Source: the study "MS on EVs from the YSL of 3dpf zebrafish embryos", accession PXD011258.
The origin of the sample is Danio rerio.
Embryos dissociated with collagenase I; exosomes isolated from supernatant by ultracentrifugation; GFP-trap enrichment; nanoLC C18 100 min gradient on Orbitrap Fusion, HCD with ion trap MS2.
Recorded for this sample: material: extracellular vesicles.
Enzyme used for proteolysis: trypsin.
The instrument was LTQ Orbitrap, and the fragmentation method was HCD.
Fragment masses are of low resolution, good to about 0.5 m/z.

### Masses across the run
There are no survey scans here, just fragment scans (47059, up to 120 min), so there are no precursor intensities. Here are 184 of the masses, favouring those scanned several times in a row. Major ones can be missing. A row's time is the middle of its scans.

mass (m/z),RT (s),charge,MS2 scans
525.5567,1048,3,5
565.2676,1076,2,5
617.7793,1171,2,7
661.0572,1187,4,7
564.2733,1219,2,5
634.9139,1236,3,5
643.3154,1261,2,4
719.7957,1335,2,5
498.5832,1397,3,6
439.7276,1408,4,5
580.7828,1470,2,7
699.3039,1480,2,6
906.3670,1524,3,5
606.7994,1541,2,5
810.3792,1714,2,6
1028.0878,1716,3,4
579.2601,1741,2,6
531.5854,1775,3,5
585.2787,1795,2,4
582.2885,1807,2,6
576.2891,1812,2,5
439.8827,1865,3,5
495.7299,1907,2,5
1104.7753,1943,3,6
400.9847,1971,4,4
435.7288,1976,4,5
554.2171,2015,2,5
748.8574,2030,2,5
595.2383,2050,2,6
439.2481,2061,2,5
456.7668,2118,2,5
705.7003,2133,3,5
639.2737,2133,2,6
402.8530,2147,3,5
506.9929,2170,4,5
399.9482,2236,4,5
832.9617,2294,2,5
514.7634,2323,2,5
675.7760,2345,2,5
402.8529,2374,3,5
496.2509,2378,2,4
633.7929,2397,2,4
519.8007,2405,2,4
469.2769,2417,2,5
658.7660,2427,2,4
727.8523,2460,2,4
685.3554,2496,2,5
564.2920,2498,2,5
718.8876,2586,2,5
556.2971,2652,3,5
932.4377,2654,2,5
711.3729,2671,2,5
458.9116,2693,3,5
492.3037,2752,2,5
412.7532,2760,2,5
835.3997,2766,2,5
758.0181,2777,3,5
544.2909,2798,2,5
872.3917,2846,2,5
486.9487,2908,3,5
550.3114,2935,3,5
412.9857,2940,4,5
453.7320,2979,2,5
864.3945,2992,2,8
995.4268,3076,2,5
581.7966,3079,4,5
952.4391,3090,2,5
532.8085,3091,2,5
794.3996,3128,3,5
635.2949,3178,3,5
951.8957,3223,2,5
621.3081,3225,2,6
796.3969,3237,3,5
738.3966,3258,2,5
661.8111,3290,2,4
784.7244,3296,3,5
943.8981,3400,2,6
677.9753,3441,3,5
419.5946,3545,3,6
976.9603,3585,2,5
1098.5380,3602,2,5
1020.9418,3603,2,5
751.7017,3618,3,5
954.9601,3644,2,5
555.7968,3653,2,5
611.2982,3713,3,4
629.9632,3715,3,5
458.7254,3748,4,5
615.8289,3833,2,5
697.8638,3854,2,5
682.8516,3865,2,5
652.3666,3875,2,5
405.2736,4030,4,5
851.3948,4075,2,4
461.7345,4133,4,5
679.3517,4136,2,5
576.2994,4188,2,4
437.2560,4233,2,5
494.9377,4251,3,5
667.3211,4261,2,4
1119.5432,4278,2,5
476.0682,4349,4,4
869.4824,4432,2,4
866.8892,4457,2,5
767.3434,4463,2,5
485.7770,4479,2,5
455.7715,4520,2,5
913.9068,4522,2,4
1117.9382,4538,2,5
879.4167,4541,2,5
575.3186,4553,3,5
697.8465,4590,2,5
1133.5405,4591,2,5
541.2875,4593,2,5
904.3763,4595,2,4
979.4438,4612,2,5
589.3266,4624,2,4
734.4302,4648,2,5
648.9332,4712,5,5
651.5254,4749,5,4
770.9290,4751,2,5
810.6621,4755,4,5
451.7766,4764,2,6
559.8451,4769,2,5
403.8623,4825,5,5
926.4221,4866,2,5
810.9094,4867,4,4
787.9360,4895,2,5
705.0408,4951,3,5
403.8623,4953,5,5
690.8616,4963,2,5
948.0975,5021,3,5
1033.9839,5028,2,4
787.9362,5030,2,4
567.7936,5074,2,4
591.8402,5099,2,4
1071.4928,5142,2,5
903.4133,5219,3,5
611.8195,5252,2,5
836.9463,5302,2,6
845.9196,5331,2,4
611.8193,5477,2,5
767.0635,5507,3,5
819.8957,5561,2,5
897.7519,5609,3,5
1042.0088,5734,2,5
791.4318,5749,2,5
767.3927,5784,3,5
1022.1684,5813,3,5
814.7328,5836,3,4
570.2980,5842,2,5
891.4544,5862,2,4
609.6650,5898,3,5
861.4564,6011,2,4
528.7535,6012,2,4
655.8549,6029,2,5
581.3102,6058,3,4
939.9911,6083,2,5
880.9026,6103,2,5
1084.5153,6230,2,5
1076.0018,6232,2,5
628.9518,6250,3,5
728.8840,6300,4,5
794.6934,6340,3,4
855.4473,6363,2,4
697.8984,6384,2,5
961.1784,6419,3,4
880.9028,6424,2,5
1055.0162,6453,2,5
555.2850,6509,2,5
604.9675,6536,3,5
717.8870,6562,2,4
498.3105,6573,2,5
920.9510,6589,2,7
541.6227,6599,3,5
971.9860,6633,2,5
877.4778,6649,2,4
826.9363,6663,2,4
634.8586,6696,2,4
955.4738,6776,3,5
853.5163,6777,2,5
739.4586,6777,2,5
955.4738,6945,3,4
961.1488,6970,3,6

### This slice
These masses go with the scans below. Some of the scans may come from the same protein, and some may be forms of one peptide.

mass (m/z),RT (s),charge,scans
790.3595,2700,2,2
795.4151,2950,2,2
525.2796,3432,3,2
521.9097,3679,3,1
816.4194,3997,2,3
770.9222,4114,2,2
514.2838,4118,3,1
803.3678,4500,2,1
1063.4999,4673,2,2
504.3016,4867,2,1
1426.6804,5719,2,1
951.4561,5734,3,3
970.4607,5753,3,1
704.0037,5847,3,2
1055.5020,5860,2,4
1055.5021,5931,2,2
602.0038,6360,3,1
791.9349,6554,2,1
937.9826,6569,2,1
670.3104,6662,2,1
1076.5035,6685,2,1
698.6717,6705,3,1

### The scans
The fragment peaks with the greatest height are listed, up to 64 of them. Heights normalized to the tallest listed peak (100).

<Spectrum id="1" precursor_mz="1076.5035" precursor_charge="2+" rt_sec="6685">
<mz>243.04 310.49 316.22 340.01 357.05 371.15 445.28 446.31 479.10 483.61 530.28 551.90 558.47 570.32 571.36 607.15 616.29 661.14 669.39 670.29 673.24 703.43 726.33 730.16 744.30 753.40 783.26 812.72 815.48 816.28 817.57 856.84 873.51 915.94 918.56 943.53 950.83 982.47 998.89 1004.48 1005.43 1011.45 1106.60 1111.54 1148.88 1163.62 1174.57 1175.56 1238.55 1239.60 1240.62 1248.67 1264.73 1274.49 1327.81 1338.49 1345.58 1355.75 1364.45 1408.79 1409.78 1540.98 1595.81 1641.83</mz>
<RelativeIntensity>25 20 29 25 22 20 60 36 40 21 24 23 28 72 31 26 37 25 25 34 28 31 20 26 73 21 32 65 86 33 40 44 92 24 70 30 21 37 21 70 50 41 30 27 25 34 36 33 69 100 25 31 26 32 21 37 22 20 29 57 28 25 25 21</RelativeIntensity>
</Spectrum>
Matches:
  [Acetyl]-SSVEIDAAVYAMGM[Oxidation]VPNPSR - 85%
From: Apolipoprotein Bb, tandem duplicate 1 isoform X1 (apobb.1, A0A8M2B7H0)
Annotation: b3+ = 316.22 | b4+ = 445.28 | a5+ = 530.28 | b5+ = 558.47 | y5+ = 570.32 | y5+ isotope = 571.36 | y6+ = 669.39 | b6+ = 673.24 | b7-H2O+ = 726.33 | b7+ = 744.30 | b8+ = 815.48 | y8+ = 873.51 | y9+ = 1004.48 | y9+ isotope = 1005.43 | y11+ = 1238.55 | y13+ = 1408.79 | y13+ isotope = 1409.78

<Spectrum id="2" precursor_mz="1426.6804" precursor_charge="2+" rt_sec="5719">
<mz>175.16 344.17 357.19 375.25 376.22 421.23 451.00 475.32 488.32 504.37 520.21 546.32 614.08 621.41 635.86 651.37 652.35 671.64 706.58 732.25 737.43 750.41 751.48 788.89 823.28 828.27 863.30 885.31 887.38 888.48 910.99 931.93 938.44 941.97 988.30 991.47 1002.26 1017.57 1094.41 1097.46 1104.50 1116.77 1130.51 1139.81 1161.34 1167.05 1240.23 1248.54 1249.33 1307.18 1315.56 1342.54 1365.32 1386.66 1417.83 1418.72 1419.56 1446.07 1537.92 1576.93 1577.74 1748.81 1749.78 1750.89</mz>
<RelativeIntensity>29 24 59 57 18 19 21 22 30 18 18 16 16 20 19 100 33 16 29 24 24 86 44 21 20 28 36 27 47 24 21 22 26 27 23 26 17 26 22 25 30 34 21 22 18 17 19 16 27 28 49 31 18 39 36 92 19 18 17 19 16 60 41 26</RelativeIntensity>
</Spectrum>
Matches:
  AVADYTLEQIGDC[Carbamidomethyl]TGNQEHVYLSLR - 99%
From: Apolipoprotein Bb, tandem duplicate 1 isoform X1 (apobb.1, A0A8M2B7H0)
Annotation: y1+ = 175.16 | b4+ = 357.19 | y3+ = 375.25 | y3+ isotope = 376.22 | y4+ = 488.32 | b5+ = 520.21 | b6+ = 621.41 | y5+ = 651.37 | y5+ isotope = 652.35 | y6+ = 750.41 | y6+ isotope = 751.48 | y13++ = 788.89 | b8+ = 863.30 | y7+ = 887.38 | y7+ isotope = 888.48 | y16++ = 931.93 | b9+ = 991.47 | b10+ = 1104.50 | y19++ = 1116.77 | y20++ = 1167.05 | y21++ or a12+ = 1248.54 | y11+ = 1315.56 | parent-H2O++ = 1417.83 | y15+ = 1748.81 | y15+ isotope = 1749.78

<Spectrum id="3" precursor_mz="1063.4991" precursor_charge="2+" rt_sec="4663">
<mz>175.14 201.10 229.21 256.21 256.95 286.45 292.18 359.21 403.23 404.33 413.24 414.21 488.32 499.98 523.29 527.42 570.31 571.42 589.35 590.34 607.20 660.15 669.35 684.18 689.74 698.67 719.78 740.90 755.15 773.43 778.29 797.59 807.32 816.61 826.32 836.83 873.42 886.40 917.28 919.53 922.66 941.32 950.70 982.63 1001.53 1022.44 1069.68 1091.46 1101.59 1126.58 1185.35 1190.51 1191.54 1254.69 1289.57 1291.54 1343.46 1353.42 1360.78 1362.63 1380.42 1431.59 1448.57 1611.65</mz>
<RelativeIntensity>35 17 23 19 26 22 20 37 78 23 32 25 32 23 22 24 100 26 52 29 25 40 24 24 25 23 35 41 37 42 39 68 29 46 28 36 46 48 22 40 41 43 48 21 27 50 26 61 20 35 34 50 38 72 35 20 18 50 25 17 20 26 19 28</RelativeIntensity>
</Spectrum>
Against scan 1, this peptide measures about 26.01 Da lighter. The peaks in common include that scan's y5+, y6+ and y8+.
Matches:
  SSVEIDAAVYAM[Oxidation]GM[Oxidation]VPNPSR - 99%
From: Apolipoprotein Bb, tandem duplicate 1 isoform X1 (apobb.1, A0A8M2B7H0)
Annotation: y1+ = 175.14 | b3-H2O+ = 256.21 | y3+ = 359.21 | b4+ = 403.23 | b4+ isotope = 404.33 | a5+ = 488.32 | y5+ = 570.31 | y5+ isotope = 571.42 | y6+ = 669.35 | b7-H2O+ = 684.18 | b8+ = 773.43 | y7+ = 816.61 | y8+ = 873.42 | y10+ = 1091.46 | y11+ = 1254.69

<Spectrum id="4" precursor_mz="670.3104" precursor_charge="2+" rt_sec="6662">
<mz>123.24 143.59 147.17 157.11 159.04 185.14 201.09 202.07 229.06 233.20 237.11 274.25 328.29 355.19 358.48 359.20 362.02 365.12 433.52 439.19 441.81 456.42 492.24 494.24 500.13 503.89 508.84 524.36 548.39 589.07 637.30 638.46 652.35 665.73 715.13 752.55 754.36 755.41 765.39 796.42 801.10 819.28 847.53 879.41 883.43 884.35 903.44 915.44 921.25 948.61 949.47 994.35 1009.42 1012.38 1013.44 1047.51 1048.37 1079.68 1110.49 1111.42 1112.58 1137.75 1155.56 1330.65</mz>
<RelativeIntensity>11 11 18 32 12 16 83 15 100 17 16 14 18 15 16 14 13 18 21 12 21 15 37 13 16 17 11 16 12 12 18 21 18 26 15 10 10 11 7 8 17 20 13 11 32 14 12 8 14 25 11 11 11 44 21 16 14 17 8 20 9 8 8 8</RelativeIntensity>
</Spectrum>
Matches:
  DLVEEM[Oxidation]LEM[Oxidation]AK - 99%
From: Apolipoprotein Bb, tandem duplicate 1 isoform X1 (apobb.1, A0A8M2B7H0)
Annotation: y1+ = 147.17 | a2+ = 201.09 | b2+ = 229.06 | b3+ = 328.29 | y3+ = 365.12 | b4-H2O+ = 439.19 | y4+ = 494.24 | y6+ = 754.36 | y7+ = 883.43 | y7+ isotope = 884.35 | y8-H2O+ = 994.35 | y8+ = 1012.38 | y8+ isotope = 1013.44 | y9+ = 1111.42 | y9+ isotope = 1112.58

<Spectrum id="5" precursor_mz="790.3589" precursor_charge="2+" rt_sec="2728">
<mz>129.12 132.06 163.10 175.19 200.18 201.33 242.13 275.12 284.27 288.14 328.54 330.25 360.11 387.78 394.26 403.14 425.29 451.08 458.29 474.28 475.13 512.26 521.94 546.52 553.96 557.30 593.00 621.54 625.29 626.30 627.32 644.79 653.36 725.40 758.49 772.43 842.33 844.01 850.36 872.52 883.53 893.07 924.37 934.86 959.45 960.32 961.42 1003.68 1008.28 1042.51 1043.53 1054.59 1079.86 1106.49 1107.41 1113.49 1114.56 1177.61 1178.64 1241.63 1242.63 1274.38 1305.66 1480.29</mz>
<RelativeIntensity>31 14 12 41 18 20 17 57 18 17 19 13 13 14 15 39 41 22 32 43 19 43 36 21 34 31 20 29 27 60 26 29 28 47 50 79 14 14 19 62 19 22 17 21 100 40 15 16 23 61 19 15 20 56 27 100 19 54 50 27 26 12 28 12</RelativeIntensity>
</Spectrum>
Matches:
  NC[Carbamidomethyl]QAM[Oxidation]SFVNSHLR - 99%
From: Apolipoprotein Bb, tandem duplicate 1 isoform X1 (apobb.1, A0A8M2B7H0)
Annotation: y1+ = 175.19 | b2+ = 275.12 | y2+ = 288.14 | b3+ = 403.14 | y3+ = 425.29 | b4+ = 474.28 | y4+ = 512.26 | y9++ = 553.96 | y5+ = 626.30 | y5+ isotope = 627.32 | y11++ = 653.36 | y6+ = 725.40 | y7+ = 872.52 | y8+ = 959.45 | y8+ isotope = 960.32 | y9+ = 1106.49 | y9+ isotope = 1107.41 | y10+ = 1177.61 | y10+ isotope = 1178.64 | y11+ = 1305.66

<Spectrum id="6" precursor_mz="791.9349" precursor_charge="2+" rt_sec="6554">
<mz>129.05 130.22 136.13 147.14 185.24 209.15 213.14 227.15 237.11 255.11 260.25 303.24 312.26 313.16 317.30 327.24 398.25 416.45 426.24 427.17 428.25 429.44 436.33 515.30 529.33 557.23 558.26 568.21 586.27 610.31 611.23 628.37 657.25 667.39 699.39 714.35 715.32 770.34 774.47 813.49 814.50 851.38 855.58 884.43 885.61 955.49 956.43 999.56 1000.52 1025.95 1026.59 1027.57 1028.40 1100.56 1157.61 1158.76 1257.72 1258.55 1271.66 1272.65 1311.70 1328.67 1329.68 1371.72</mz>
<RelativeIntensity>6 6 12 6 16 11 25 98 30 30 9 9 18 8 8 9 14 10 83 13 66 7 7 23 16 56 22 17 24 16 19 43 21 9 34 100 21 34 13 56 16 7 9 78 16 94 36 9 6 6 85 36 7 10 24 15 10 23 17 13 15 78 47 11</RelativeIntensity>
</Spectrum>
Matches:
  [Acetyl]-VIGNMAAAVGAASPALK - 85%
From: Apolipoprotein Bb, tandem duplicate 1 isoform X1 (apobb.1, A0A8M2B7H0)
Annotation: y1-H2O+ = 129.05 | y1+ = 147.14 | a2+ = 227.15 | b2-H2O+ = 237.11 | b2+ = 255.11 | y2+ = 260.25 | b3+ = 312.26 | a4+ or y9-H2O++ = 398.25 | b4+ = 426.24 | b4+ isotope = 427.17 | y4+ = 428.25 | y4+ isotope = 429.44 | y5+ = 515.30 | a5+ = 529.33 | b5+ = 557.23 | b5+ isotope = 558.26 | y6+ = 586.27 | b6-H2O+ = 610.31 | b6-NH3+ = 611.23 | b6+ = 628.37 | y7+ = 657.25 | b7+ = 699.39 | y8+ = 714.35 | y8+ isotope = 715.32 | b8+ = 770.34 | y9+ = 813.49 | y9+ isotope = 814.50 | b9-H2O+ = 851.38 | y10+ = 884.43 | y10+ isotope = 885.61 | y11+ = 955.49 | y11+ isotope = 956.43 | y12+ = 1026.59 | y12+ isotope = 1027.57 | y13+ = 1157.61 | y13+ isotope = 1158.76 | y14+ = 1271.66 | y14+ isotope = 1272.65 | y15-NH3+ = 1311.70 | y15+ = 1328.67 | y15+ isotope = 1329.68

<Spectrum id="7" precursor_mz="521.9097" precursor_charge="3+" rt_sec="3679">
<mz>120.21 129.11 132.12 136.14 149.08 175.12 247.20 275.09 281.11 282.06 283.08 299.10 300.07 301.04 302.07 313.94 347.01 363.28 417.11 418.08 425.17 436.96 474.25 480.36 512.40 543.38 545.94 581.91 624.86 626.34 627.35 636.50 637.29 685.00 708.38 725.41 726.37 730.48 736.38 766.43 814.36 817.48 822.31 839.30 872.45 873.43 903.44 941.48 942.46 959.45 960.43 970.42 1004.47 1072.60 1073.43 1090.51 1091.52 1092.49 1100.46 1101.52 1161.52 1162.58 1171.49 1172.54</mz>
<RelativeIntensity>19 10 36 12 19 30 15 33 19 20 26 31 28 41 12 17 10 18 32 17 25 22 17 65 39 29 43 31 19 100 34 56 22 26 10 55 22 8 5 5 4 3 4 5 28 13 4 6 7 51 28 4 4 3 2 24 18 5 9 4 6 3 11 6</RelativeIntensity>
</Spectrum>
Against scan 5, the neutral mass is about 16.00 Da lighter. Shared peaks include that scan's b2+, b4+, y1+, y3+, y4+, y5+, y7+ and y8+. Moved by the same mass, divided by the ion's charge: scan 5's y9+ to 1090.51, y9++ to 545.94, y10+ to 1161.52.
Matches:
  NC[Carbamidomethyl]QAMSFVNSHLR - 99%
From: Apolipoprotein Bb, tandem duplicate 1 isoform X1 (apobb.1, A0A8M2B7H0)
Annotation: Imm-F = 120.21 | y1+ = 175.12 | b2+ = 275.09 | y5++ = 313.94 | b6++ = 347.01 | y6++ = 363.28 | y3+ = 425.17 | y7++ = 436.96 | b4+ = 474.25 | y8++ = 480.36 | y4+ = 512.40 | y9++ = 545.94 | y5+ = 626.34 | y5+ isotope = 627.35 | y11-H2O++ = 636.50 | y6-NH3+ = 708.38 | y6+ or y12++ = 725.41 | b7-NH3+ = 822.31 | b7+ = 839.30 | y7+ = 872.45 | y7+ isotope = 873.43 | y8-H2O+ = 941.48 | y8-NH3+ = 942.46 | y8+ = 959.45 | y8+ isotope = 960.43 | y9-H2O+ = 1072.60 | y9-H2O+ isotope = 1073.43 | y9+ = 1090.51 | y9+ isotope = 1091.52 | y10+ = 1161.52 | y10+ isotope = 1162.58

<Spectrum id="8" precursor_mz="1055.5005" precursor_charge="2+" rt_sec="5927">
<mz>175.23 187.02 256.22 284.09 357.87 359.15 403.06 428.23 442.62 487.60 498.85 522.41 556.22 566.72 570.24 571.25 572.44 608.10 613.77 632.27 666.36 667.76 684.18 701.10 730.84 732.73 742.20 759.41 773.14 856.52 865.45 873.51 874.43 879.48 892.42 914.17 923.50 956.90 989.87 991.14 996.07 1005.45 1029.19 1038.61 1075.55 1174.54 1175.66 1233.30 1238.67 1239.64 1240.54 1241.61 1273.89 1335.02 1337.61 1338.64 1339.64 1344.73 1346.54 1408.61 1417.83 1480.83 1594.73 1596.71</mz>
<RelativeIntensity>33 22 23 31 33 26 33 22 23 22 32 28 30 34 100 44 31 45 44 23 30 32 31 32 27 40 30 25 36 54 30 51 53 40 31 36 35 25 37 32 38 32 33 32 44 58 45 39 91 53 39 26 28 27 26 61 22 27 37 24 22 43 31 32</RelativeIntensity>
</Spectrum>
Relative to scan 3, this peptide measures about 16.00 Da lighter. Shared peaks include that scan's b4+, y3+, y5+ and y8+. Shifted by that mass: scan 3's y10+ to 1075.55, y11+ to 1238.67.
Matches:
  SSVEIDAAVYAMGM[Oxidation]VPNPSR - 98%
From: Apolipoprotein Bb, tandem duplicate 1 isoform X1 (apobb.1, A0A8M2B7H0)
Annotation: y1+ or b2+ = 175.23 | b3-H2O+ = 256.22 | y3+ = 359.15 | b4+ = 403.06 | y5+ = 570.24 | y5+ isotope = 571.25 | y8+ = 873.51 | y10+ = 1075.55 | y11+ = 1238.67 | y11+ isotope = 1239.64 | y12+ = 1337.61 | y13+ = 1408.61 | y15+ = 1594.73

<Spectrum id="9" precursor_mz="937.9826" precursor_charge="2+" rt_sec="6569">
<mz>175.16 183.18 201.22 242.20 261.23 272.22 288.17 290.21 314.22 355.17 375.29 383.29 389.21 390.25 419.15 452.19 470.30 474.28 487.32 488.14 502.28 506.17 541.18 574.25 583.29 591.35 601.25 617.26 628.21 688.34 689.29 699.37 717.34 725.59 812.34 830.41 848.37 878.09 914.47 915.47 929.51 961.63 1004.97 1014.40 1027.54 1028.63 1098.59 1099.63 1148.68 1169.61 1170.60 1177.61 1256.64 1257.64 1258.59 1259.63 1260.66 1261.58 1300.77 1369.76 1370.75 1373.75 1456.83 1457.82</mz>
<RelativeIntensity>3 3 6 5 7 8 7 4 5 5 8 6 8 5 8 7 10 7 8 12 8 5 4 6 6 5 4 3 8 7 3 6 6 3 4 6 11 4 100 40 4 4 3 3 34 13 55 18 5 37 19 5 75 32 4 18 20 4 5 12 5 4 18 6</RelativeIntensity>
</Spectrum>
Matches:
  MSAESLSAALPEALEISR - 99%
From: Apolipoprotein Bb, tandem duplicate 1 isoform X1 (apobb.1, A0A8M2B7H0)
Annotation: y1+ = 175.16 | b3-H2O+ = 272.22 | b3+ = 290.21 | y3+ = 375.29 | b4+ = 419.15 | y4-NH3+ = 487.32 | b5-H2O+ = 488.14 | b5+ = 506.17 | a6+ = 591.35 | b6-H2O+ = 601.25 | y5+ = 617.26 | b9-H2O+ = 830.41 | b9+ = 848.37 | y8+ = 914.47 | y8+ isotope = 915.47 | y9+ = 1027.54 | y9+ isotope = 1028.63 | y10+ = 1098.59 | y10+ isotope = 1099.63 | y11+ = 1169.61 | y11+ isotope = 1170.60 | y12+ = 1256.64 | y12+ isotope = 1257.64 | b13+ = 1258.59 | y13+ = 1369.76 | y13+ isotope = 1370.75 | y14+ = 1456.83 | y14+ isotope = 1457.82

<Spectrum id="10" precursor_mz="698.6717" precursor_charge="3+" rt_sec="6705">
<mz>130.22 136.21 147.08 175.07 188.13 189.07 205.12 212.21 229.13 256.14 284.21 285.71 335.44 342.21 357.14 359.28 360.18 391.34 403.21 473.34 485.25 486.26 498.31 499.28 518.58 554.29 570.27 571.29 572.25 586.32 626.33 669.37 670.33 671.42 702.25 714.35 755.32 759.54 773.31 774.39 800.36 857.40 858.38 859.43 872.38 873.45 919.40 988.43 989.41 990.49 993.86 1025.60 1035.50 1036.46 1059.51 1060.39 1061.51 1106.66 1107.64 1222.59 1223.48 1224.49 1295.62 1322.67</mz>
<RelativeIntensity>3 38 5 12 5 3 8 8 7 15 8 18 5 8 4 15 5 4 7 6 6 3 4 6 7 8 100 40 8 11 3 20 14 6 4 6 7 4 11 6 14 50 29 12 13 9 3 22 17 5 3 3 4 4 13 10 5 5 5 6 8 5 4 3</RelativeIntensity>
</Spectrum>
Relative to scan 8, this peptide measures about 15.99 Da lighter. The peaks in common include that scan's b4+, y3+ and y5+. Moved by the same mass: scan 8's y8+ to 857.40, y10+ to 1059.51, y11+ to 1222.59.
Matches:
  SSVEIDAAVYAMGMVPNPSR - 99%
From: Apolipoprotein Bb, tandem duplicate 1 isoform X1 (apobb.1, A0A8M2B7H0)
Annotation: Imm-Y = 136.21 | a2+ = 147.08 | y1+ or b2+ = 175.07 | b3-H2O+ = 256.14 | y5++ = 285.71 | y3-NH3+ = 342.21 | y3+ = 359.28 | y3+ isotope = 360.18 | b4+ = 403.21 | y4+ = 473.34 | b5-H2O+ = 498.31 | y5+ = 570.27 | y5+ isotope = 571.29 | y6+ = 669.37 | b7+ = 702.25 | b8-H2O+ = 755.32 | b8+ = 773.31 | b8+ isotope = 774.39 | y7+ = 800.36 | y8+ = 857.40 | y8+ isotope = 858.38 | b9+ = 872.38 | y9+ = 988.43 | y9+ isotope = 989.41 | b10+ = 1035.50 | y10+ = 1059.51 | y10+ isotope = 1060.39 | y11+ = 1222.59

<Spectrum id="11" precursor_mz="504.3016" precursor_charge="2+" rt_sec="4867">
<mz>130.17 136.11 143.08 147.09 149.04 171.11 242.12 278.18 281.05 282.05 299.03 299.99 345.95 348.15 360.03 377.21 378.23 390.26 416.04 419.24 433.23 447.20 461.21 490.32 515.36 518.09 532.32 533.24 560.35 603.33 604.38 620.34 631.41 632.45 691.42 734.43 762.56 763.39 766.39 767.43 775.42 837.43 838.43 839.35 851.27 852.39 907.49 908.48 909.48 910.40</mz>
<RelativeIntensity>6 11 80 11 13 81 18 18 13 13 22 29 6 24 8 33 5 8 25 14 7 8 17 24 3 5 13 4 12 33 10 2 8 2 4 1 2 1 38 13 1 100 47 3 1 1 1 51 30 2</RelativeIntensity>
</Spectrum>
Matches:
  VAAYLIVMK - 99%
From: Apolipoprotein Bb, tandem duplicate 1 isoform X1 (apobb.1, A0A8M2B7H0)
Annotation: y1-NH3+ = 130.17 | Imm-Y = 136.11 | a2+ = 143.08 | y1+ = 147.09 | b2+ = 171.11 | b3+ = 242.12 | y2+ = 278.18 | y3+ = 377.21 | y3+ isotope = 378.23 | y7++ = 419.24 | y4+ = 490.32 | y5+ = 603.33 | y5+ isotope = 604.38 | b6+ = 631.41 | b6+ isotope = 632.45 | y6+ = 766.39 | y6+ isotope = 767.43 | y7+ = 837.43 | y7+ isotope = 838.43 | y8+ = 908.48 | y8+ isotope = 909.48

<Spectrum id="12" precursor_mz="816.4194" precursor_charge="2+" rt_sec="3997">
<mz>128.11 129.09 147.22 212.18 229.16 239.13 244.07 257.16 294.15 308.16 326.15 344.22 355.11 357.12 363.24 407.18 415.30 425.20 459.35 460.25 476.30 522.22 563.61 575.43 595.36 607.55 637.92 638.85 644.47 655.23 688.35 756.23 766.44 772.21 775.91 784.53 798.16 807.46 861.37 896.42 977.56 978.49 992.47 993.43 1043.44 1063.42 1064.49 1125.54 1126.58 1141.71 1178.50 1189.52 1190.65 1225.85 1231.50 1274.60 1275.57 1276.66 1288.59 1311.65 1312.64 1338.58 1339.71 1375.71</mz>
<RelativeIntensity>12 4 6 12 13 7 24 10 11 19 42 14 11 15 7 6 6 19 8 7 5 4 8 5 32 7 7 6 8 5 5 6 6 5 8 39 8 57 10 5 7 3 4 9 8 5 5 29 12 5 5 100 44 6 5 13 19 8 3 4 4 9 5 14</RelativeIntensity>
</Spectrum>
Matches:
  [Acetyl]-LTSVPDEGREVLM[Oxidation]K - 85%
From: Apolipoprotein Bb, tandem duplicate 1 isoform X1 (apobb.1, A0A8M2B7H0)
Annotation: a1+ = 128.11 | y1+ = 147.22 | a2+ = 229.16 | b2-H2O+ = 239.13 | b2+ = 257.16 | y2+ = 294.15 | b3-H2O+ = 326.15 | b3+ = 344.22 | y3+ = 407.18 | a4+ = 415.30 | b4-H2O+ = 425.20 | b5-H2O+ = 522.22 | y10++ = 595.36 | b6+ = 655.23 | y12++ = 688.35 | b7-H2O+ = 766.44 | b7+ = 784.53 | parent-H2O++ = 807.46 | y8+ = 977.56 | y8+ isotope = 978.49 | b10+ = 1126.58 | y10+ = 1189.52 | y10+ isotope = 1190.65 | y11+ = 1288.59 | b12+ = 1338.58 | b12+ isotope = 1339.71 | y12+ = 1375.71

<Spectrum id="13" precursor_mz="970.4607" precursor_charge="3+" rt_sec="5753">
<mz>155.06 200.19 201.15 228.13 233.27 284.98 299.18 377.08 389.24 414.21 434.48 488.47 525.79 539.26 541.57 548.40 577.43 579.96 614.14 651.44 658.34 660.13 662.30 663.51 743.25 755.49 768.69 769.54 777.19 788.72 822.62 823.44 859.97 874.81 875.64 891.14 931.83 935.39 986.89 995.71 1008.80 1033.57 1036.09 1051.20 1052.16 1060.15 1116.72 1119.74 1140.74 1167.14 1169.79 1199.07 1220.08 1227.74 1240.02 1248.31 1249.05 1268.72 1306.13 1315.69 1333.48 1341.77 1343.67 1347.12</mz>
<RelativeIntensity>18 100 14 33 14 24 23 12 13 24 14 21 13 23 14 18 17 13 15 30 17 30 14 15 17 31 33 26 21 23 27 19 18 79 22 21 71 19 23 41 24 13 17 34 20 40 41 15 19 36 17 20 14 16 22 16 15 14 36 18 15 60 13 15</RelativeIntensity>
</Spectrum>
Matches:
  [Carbamidomethyl]-AVADYTLEQIGDC[Carbamidomethyl]TGNQEHVYLSLR - 40%
From: Apolipoprotein Bb, tandem duplicate 1 isoform X1 (apobb.1, A0A8M2B7H0), if the peptide is right
Annotation: a2+ = 200.19 | b2+ = 228.13 | b3+ = 299.18 | b4+ = 414.21 | y4+ = 488.47 | b5+ = 577.43 | y5+ = 651.44 | y13++ or b14-H2O++ = 788.72 | y15++ = 874.81 | y16++ = 931.83 | y17++ = 995.71 | y18++ = 1060.15 | y19++ = 1116.72 | y20++ = 1167.14 | y21++ = 1249.05 | y22++ = 1306.13 | y11+ = 1315.69 | b12+ = 1333.48 | y23++ = 1341.77

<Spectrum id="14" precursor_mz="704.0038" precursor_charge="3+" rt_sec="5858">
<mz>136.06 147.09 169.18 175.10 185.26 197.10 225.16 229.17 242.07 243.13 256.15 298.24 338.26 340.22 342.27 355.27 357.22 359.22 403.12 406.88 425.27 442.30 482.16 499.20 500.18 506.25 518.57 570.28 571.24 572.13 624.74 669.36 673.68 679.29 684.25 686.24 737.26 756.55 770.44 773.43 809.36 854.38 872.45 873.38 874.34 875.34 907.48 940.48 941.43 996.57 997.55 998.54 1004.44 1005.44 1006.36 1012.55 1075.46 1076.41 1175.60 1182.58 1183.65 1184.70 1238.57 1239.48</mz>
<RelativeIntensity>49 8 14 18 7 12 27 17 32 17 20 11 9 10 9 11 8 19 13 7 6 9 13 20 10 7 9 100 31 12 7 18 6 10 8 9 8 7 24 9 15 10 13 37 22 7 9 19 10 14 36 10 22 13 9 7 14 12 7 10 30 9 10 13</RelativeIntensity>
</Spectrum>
The same neutral mass as scan 8, in a different charge state. Shared peaks include that scan's b4+, y3+, y5+, y8+, y10+ and y11+.
Matches:
  SSVEIDAAVYAMGM[Oxidation]VPNPSR - 99%
From: Apolipoprotein Bb, tandem duplicate 1 isoform X1 (apobb.1, A0A8M2B7H0)
Annotation: Imm-Y = 136.06 | a2+ = 147.09 | y1+ or b2+ = 175.10 | b3-H2O+ = 256.15 | y3+ = 359.22 | b4+ = 403.12 | b10++ = 518.57 | y5+ = 570.28 | y5+ isotope = 571.24 | y6+ = 669.36 | b7-H2O+ = 684.25 | b8+ = 773.43 | y16++ or b9-H2O+ = 854.38 | b9+ = 872.45 | y8+ = 873.38 | y8+ isotope = 874.34 | y9+ = 1004.44 | y9+ isotope = 1005.44 | y10+ = 1075.46 | y10+ isotope = 1076.41 | y11+ = 1238.57

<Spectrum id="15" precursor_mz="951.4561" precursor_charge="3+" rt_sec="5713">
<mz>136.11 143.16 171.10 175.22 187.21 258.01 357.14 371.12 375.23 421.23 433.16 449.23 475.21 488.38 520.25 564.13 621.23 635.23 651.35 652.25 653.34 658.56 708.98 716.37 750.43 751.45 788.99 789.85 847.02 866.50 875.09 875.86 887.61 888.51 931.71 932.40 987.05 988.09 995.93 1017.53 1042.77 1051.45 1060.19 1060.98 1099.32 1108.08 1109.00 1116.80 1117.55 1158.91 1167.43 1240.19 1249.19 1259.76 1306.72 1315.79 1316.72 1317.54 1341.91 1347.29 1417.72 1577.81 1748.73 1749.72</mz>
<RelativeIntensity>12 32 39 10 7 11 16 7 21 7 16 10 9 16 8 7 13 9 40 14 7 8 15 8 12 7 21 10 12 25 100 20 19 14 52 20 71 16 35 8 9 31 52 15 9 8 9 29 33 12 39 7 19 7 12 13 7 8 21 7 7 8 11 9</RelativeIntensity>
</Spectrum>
Same neutral mass as scan 2, at another charge and at about the same time. The peaks in common include scan 2's y5+, y6+, y7+, y11+, y15+, y16++, y19++ and y20++.
Matches:
  AVADYTLEQIGDC[Carbamidomethyl]TGNQEHVYLSLR - 99%
From: Apolipoprotein Bb, tandem duplicate 1 isoform X1 (apobb.1, A0A8M2B7H0)
Annotation: Imm-Y = 136.11 | a2+ = 143.16 | b2+ = 171.10 | y1+ = 175.22 | b4+ = 357.14 | y3+ = 375.23 | y4+ = 488.38 | b5+ = 520.25 | b6+ = 621.23 | y5+ = 651.35 | y5+ isotope = 652.25 | y12++ = 708.98 | b7-H2O+ = 716.37 | y6+ = 750.43 | y13++ or b15-H2O++ = 788.99 | y15++ = 875.09 | y7+ = 887.61 | y7+ isotope = 888.51 | y16++ = 931.71 | y17++ = 995.93 | y18++ = 1060.19 | y19++ = 1116.80 | y20++ = 1167.43 | y11+ = 1315.79 | y11+ isotope = 1316.72 | y23++ = 1341.91 | b15-NH3+ = 1577.81 | y15+ = 1748.73 | y15+ isotope = 1749.72

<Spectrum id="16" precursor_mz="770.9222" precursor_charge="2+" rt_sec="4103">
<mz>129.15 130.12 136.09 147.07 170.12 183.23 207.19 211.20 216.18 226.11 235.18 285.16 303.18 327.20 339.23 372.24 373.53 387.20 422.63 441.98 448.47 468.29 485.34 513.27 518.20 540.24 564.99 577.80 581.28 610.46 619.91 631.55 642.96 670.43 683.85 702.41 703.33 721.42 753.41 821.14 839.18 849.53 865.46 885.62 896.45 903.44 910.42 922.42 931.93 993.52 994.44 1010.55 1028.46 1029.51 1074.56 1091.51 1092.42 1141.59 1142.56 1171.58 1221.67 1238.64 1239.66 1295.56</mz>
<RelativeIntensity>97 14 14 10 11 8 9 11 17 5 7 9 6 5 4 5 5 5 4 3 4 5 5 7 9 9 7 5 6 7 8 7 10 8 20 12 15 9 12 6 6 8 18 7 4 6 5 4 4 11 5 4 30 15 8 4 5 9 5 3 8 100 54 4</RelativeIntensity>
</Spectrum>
Matches:
  SSKPIYYALSNAVK - 99%
From: Apolipoprotein Bb, tandem duplicate 1 isoform X1 (apobb.1, A0A8M2B7H0)
Annotation: y1-H2O+ = 129.15 | Imm-Y = 136.09 | y1+ or a2+ = 147.07 | b3-H2O+ = 285.16 | b3+ = 303.18 | a4+ = 372.24 | a5+ = 485.34 | b5+ = 513.27 | y5+ = 518.20 | y11++ = 619.91 | y12++ = 683.85 | y7+ = 702.41 | y8+ = 865.46 | b8+ = 910.42 | y9-H2O+ = 1010.55 | y9+ = 1028.46 | y9+ isotope = 1029.51 | y10+ = 1141.59 | y10+ isotope = 1142.56 | y11-NH3+ = 1221.67 | y11+ = 1238.64 | y11+ isotope = 1239.66 | b12+ = 1295.56

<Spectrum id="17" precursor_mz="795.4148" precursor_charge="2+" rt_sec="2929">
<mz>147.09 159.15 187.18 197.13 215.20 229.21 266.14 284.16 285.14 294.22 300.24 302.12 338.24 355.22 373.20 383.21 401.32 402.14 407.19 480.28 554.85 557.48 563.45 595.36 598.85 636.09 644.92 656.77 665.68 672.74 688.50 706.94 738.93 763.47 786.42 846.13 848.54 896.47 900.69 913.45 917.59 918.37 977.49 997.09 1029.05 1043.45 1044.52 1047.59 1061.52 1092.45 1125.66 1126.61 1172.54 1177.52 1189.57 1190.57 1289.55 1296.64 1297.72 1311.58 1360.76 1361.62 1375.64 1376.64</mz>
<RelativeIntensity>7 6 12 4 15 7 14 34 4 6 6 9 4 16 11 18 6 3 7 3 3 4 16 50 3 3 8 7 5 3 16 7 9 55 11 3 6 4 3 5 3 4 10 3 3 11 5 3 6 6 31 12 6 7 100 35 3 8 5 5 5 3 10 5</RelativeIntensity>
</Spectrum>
Against scan 12, the neutral mass is about 42.01 Da lighter. Shared peaks include that scan's y1+, y2+, y3+, y8+, y10+, y12+ and y12++. Shifted by that mass: that scan's b2+ to 215.20, b3+ to 302.12, b12+ to 1296.64.
Matches:
  LTSVPDEGREVLM[Oxidation]K - 99%
From: Apolipoprotein Bb, tandem duplicate 1 isoform X1 (apobb.1, A0A8M2B7H0)
Annotation: y1+ = 147.09 | a2+ = 187.18 | b2-H2O+ = 197.13 | b2+ = 215.20 | b3-H2O+ = 284.16 | y2+ = 294.22 | b3+ = 302.12 | a4+ = 373.20 | b4-H2O+ = 383.21 | b4+ = 401.32 | y3+ = 407.19 | b5-H2O+ = 480.28 | y10++ or b6-H2O+ = 595.36 | y11++ = 644.92 | y12++ = 688.50 | y13++ = 738.93 | parent-H2O++ = 786.42 | y7+ = 848.54 | y8+ = 977.49 | y9+ = 1092.45 | y10-NH3+ = 1172.54 | y10+ = 1189.57 | y10+ isotope = 1190.57 | b12+ = 1296.64 | b12+ isotope = 1297.72 | y12+ = 1375.64 | y12+ isotope = 1376.64

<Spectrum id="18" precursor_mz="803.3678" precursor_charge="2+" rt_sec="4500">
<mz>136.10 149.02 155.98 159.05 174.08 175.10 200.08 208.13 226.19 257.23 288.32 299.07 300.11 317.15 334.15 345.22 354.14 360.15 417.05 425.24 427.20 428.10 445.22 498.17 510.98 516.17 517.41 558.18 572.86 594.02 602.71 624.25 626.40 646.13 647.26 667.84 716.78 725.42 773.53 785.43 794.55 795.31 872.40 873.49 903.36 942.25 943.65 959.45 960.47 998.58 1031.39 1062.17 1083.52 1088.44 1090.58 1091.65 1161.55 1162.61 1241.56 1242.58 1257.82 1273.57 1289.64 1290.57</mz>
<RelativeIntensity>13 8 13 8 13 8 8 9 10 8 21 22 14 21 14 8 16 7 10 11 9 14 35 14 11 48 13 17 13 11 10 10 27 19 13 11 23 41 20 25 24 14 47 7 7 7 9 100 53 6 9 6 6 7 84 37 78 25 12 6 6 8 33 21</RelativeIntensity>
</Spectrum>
Compared with scan 7, this peptide measures about 42.01 Da heavier. Shared peaks include that scan's y1+, y3+, y5+, y7+, y8+, y9+ and y10+. Moved by the same mass: that scan's b2+ to 317.15, b4+ to 516.17.
Matches:
  [Acetyl]-NC[Carbamidomethyl]QAMSFVNSHLR - 75%
From: Apolipoprotein Bb, tandem duplicate 1 isoform X1 (apobb.1, A0A8M2B7H0), if the peptide is right
Annotation: y1+ = 175.10 | y2+ = 288.32 | b2-H2O+ = 299.07 | b2+ = 317.15 | a3+ = 417.05 | y3+ = 425.24 | b3-H2O+ = 427.20 | b3-NH3+ = 428.10 | b3+ = 445.22 | b4-H2O+ = 498.17 | b4+ = 516.17 | y5+ = 626.40 | b5+ = 647.26 | y6+ = 725.42 | parent-H2O++ = 794.55 | y7+ = 872.40 | y7+ isotope = 873.49 | y8+ = 959.45 | y8+ isotope = 960.47 | y9+ = 1090.58 | y9+ isotope = 1091.65 | y10+ = 1161.55 | y10+ isotope = 1162.61 | y11+ = 1289.64 | y11+ isotope = 1290.57

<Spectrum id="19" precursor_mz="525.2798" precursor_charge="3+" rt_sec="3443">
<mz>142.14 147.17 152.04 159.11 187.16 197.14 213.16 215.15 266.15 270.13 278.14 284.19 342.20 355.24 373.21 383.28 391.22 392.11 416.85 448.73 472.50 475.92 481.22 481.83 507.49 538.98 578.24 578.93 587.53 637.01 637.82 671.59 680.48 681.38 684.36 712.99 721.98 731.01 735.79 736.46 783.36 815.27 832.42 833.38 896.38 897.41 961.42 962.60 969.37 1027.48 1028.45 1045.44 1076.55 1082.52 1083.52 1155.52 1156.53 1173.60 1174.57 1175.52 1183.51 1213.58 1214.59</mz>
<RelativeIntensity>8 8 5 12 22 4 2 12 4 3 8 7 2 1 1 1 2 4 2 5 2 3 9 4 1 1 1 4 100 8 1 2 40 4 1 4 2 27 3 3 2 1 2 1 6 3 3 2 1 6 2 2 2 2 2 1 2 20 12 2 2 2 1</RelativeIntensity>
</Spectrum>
Compared with scan 17, this peptide measures about 16.00 Da lighter. The peaks in common include that scan's b2+ and y1+. Moved by the same mass: that scan's y2+ to 278.14, y3+ to 391.22, y7+ to 832.42, y8+ to 961.42, y9+ to 1076.55.
Matches:
  LTSVPDEGREVLMK - 99%
From: Apolipoprotein Bb, tandem duplicate 1 isoform X1 (apobb.1, A0A8M2B7H0)
Annotation: y1+ = 147.17 | a2+ = 187.16 | b2-H2O+ = 197.14 | b2+ = 215.15 | y2+ = 278.14 | b3-H2O+ = 284.19 | y3+ = 391.22 | y7++ = 416.85 | y8++ = 481.22 | y10++ = 587.53 | y11++ = 637.01 | y12++ = 680.48 | y13-H2O++ = 721.98 | y13++ = 731.01 | y7+ = 832.42 | y7+ isotope = 833.38 | y8+ = 961.42 | y8+ isotope = 962.60 | y9+ = 1076.55 | y10+ = 1173.60 | y10+ isotope = 1174.57

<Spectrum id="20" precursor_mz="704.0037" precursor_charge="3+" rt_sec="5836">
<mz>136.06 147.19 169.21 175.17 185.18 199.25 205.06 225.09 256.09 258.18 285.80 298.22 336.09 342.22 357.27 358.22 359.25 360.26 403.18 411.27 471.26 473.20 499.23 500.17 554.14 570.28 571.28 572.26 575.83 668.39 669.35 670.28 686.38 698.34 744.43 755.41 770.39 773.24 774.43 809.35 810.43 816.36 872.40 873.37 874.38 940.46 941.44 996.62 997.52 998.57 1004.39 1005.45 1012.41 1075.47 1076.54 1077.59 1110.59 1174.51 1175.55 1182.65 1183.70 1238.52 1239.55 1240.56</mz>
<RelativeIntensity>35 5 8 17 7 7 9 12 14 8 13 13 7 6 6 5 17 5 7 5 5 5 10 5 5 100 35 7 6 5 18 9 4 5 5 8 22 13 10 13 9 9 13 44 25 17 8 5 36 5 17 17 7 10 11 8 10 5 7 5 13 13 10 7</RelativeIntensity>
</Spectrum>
The same precursor as scan 14 and at about the same time. The peaks in common include that scan's b9+, y3+, y5+, y6+, y8+, y9+, y10+ and y11+.
Matches:
  SSVEIDAAVYAMGM[Oxidation]VPNPSR - 99%
From: Apolipoprotein Bb, tandem duplicate 1 isoform X1 (apobb.1, A0A8M2B7H0)
Annotation: Imm-Y = 136.06 | a2+ = 147.19 | y1+ = 175.17 | b3-H2O+ = 256.09 | y5++ = 285.80 | y3-NH3+ = 342.22 | y3+ = 359.25 | y3+ isotope = 360.26 | b4+ = 403.18 | y4+ = 473.20 | b5-NH3+ = 499.23 | y5+ = 570.28 | y5+ isotope = 571.28 | y6+ = 669.35 | y6+ isotope = 670.28 | b8-H2O+ = 755.41 | b8+ = 773.24 | y7+ = 816.36 | b9+ = 872.40 | y8+ = 873.37 | y8+ isotope = 874.38 | y9+ = 1004.39 | y19++ = 1012.41 | y10+ = 1075.47 | y11+ = 1238.52 | y11+ isotope = 1239.55

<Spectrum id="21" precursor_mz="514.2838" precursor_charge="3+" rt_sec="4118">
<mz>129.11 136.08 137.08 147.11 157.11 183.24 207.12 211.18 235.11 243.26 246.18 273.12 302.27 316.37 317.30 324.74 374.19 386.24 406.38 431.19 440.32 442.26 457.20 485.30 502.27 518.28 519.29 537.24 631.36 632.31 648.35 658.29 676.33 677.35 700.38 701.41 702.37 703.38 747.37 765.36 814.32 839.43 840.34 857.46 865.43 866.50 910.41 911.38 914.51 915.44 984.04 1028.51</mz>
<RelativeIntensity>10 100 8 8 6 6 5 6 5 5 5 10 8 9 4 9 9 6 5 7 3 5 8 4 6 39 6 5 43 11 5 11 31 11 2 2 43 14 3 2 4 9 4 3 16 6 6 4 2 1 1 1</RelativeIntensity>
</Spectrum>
Same neutral mass as scan 16, in a different charge state and at about the same time. Shared peaks include scan 16's b8+, y5+, y7+, y8+ and y9+.
Matches:
  SSKPIYYALSNAVK - 99%
From: Apolipoprotein Bb, tandem duplicate 1 isoform X1 (apobb.1, A0A8M2B7H0)
Annotation: y1-H2O+ = 129.11 | Imm-Y = 136.08 | b2-H2O+ = 157.11 | y2+ = 246.18 | y6++ = 316.37 | y4+ = 431.19 | y5+ = 518.28 | y5+ isotope = 519.29 | y6+ = 631.36 | y6+ isotope = 632.31 | b6-H2O+ = 658.29 | b6+ = 676.33 | b6+ isotope = 677.35 | y7+ = 702.37 | y7+ isotope = 703.38 | b7+ = 839.43 | b7+ isotope = 840.34 | y8+ = 865.43 | y8+ isotope = 866.50 | b8+ = 910.41 | b8+ isotope = 911.38 | y9+ = 1028.51

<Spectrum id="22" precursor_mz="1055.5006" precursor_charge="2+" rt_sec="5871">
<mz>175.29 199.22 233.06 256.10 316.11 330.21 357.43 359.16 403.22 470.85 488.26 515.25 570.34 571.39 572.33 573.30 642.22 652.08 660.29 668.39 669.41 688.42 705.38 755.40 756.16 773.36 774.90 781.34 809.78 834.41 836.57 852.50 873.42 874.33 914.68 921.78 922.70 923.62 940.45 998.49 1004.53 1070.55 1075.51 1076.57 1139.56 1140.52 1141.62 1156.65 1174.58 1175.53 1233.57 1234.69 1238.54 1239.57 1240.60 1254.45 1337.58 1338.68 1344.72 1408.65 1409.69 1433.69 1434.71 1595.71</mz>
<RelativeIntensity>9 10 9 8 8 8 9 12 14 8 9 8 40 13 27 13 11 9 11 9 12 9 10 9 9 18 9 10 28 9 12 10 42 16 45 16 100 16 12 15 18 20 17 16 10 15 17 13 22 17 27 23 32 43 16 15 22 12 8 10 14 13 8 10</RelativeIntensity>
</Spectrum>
Same precursor as scan 8. Recurring here: scan 8's b4+, y3+, y5+, y8+, y10+, y11+, y12+ and y13+.
Matches:
  SSVEIDAAVYAMGM[Oxidation]VPNPSR - 98%
From: Apolipoprotein Bb, tandem duplicate 1 isoform X1 (apobb.1, A0A8M2B7H0)
Annotation: b3-H2O+ = 256.10 | y3+ = 359.16 | b4+ = 403.22 | a5+ = 488.26 | y5+ = 570.34 | y5+ isotope = 571.39 | y6+ = 669.41 | b8-H2O+ = 755.40 | b8+ = 773.36 | y8+ = 873.42 | y8+ isotope = 874.33 | y9+ = 1004.53 | y10+ = 1075.51 | y11+ = 1238.54 | y12+ = 1337.58 | y12+ isotope = 1338.68 | y13+ = 1408.65

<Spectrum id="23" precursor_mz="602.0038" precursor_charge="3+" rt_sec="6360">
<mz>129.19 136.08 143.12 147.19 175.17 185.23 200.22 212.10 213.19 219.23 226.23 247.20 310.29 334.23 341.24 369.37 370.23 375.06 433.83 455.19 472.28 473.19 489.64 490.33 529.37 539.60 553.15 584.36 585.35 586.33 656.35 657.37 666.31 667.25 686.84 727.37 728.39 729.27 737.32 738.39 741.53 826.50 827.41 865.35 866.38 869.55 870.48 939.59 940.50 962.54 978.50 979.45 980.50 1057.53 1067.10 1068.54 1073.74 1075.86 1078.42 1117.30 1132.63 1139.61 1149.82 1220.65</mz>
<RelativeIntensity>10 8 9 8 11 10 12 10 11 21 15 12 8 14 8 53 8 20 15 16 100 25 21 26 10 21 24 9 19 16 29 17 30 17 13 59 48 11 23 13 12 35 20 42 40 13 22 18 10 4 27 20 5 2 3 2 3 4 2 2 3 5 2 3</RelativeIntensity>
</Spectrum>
Matches:
  PQPTELAQLVAALPNNK - 99%
From: Apolipoprotein Bb, tandem duplicate 1 isoform X1 (apobb.1, A0A8M2B7H0)
Annotation: y1+ = 147.19 | b2+ = 226.23 | b7++ = 369.37 | y3+ = 375.06 | y4-NH3+ = 455.19 | y4+ = 472.28 | y4+ isotope = 473.19 | b9++ = 489.64 | b10++ = 539.60 | b5+ = 553.15 | y5+ = 585.35 | y6+ = 656.35 | b6+ = 666.31 | b6+ isotope = 667.25 | y7+ = 727.37 | b7+ = 737.32 | b7+ isotope = 738.39 | y14++ = 741.53 | y8+ = 826.50 | y8+ isotope = 827.41 | b8+ = 865.35 | y9+ = 939.59 | y9+ isotope = 940.50 | b9+ = 978.50 | b9+ isotope = 979.45

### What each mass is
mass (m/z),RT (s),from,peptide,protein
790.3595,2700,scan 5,NC[Carbamidomethyl]QAM[Oxidation]SFVNSHLR,apobb.1
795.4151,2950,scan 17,LTSVPDEGREVLM[Oxidation]K,apobb.1
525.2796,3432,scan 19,LTSVPDEGREVLMK,apobb.1
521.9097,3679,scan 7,NC[Carbamidomethyl]QAMSFVNSHLR,apobb.1
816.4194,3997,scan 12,[Acetyl]-LTSVPDEGREVLM[Oxidation]K,apobb.1
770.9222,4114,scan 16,SSKPIYYALSNAVK,apobb.1
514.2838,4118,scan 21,SSKPIYYALSNAVK,apobb.1
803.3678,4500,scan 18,[Acetyl]-NC[Carbamidomethyl]QAMSFVNSHLR (uncertain),"apobb.1, if the peptide is right"
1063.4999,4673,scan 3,SSVEIDAAVYAM[Oxidation]GM[Oxidation]VPNPSR,apobb.1
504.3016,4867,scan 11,VAAYLIVMK,apobb.1
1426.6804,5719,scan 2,AVADYTLEQIGDC[Carbamidomethyl]TGNQEHVYLSLR,apobb.1
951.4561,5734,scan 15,AVADYTLEQIGDC[Carbamidomethyl]TGNQEHVYLSLR,apobb.1
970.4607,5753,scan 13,[Carbamidomethyl]-AVADYTLEQIGDC[Carbamidomethyl]TGNQEHVYLSLR (only a guess),"apobb.1, if the peptide is right"
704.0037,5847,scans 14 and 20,SSVEIDAAVYAMGM[Oxidation]VPNPSR,apobb.1
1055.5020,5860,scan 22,SSVEIDAAVYAMGM[Oxidation]VPNPSR,apobb.1
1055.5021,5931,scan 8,SSVEIDAAVYAMGM[Oxidation]VPNPSR,apobb.1
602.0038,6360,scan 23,PQPTELAQLVAALPNNK,apobb.1
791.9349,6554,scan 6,[Acetyl]-VIGNMAAAVGAASPALK,apobb.1
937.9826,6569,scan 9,MSAESLSAALPEALEISR,apobb.1
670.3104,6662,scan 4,DLVEEM[Oxidation]LEM[Oxidation]AK,apobb.1
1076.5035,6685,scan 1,[Acetyl]-SSVEIDAAVYAMGM[Oxidation]VPNPSR,apobb.1
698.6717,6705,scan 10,SSVEIDAAVYAMGMVPNPSR,apobb.1

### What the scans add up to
- Scans 1, 2, 3, 4, 5, 6, 7, 8, 9, 10, 11, 12, 14, 15, 16, 17, 19, 20, 21, 22 and 23: 10 peptides of Apolipoprotein Bb, tandem duplicate 1 isoform X1 (apobb.1, A0A8M2B7H0). These scans cover residues 340-357, 386-416, 419-432, 447-488, 514-527, 540-548 and 550-579 of its 3739 residues. Scans 13 and 18 may belong here too.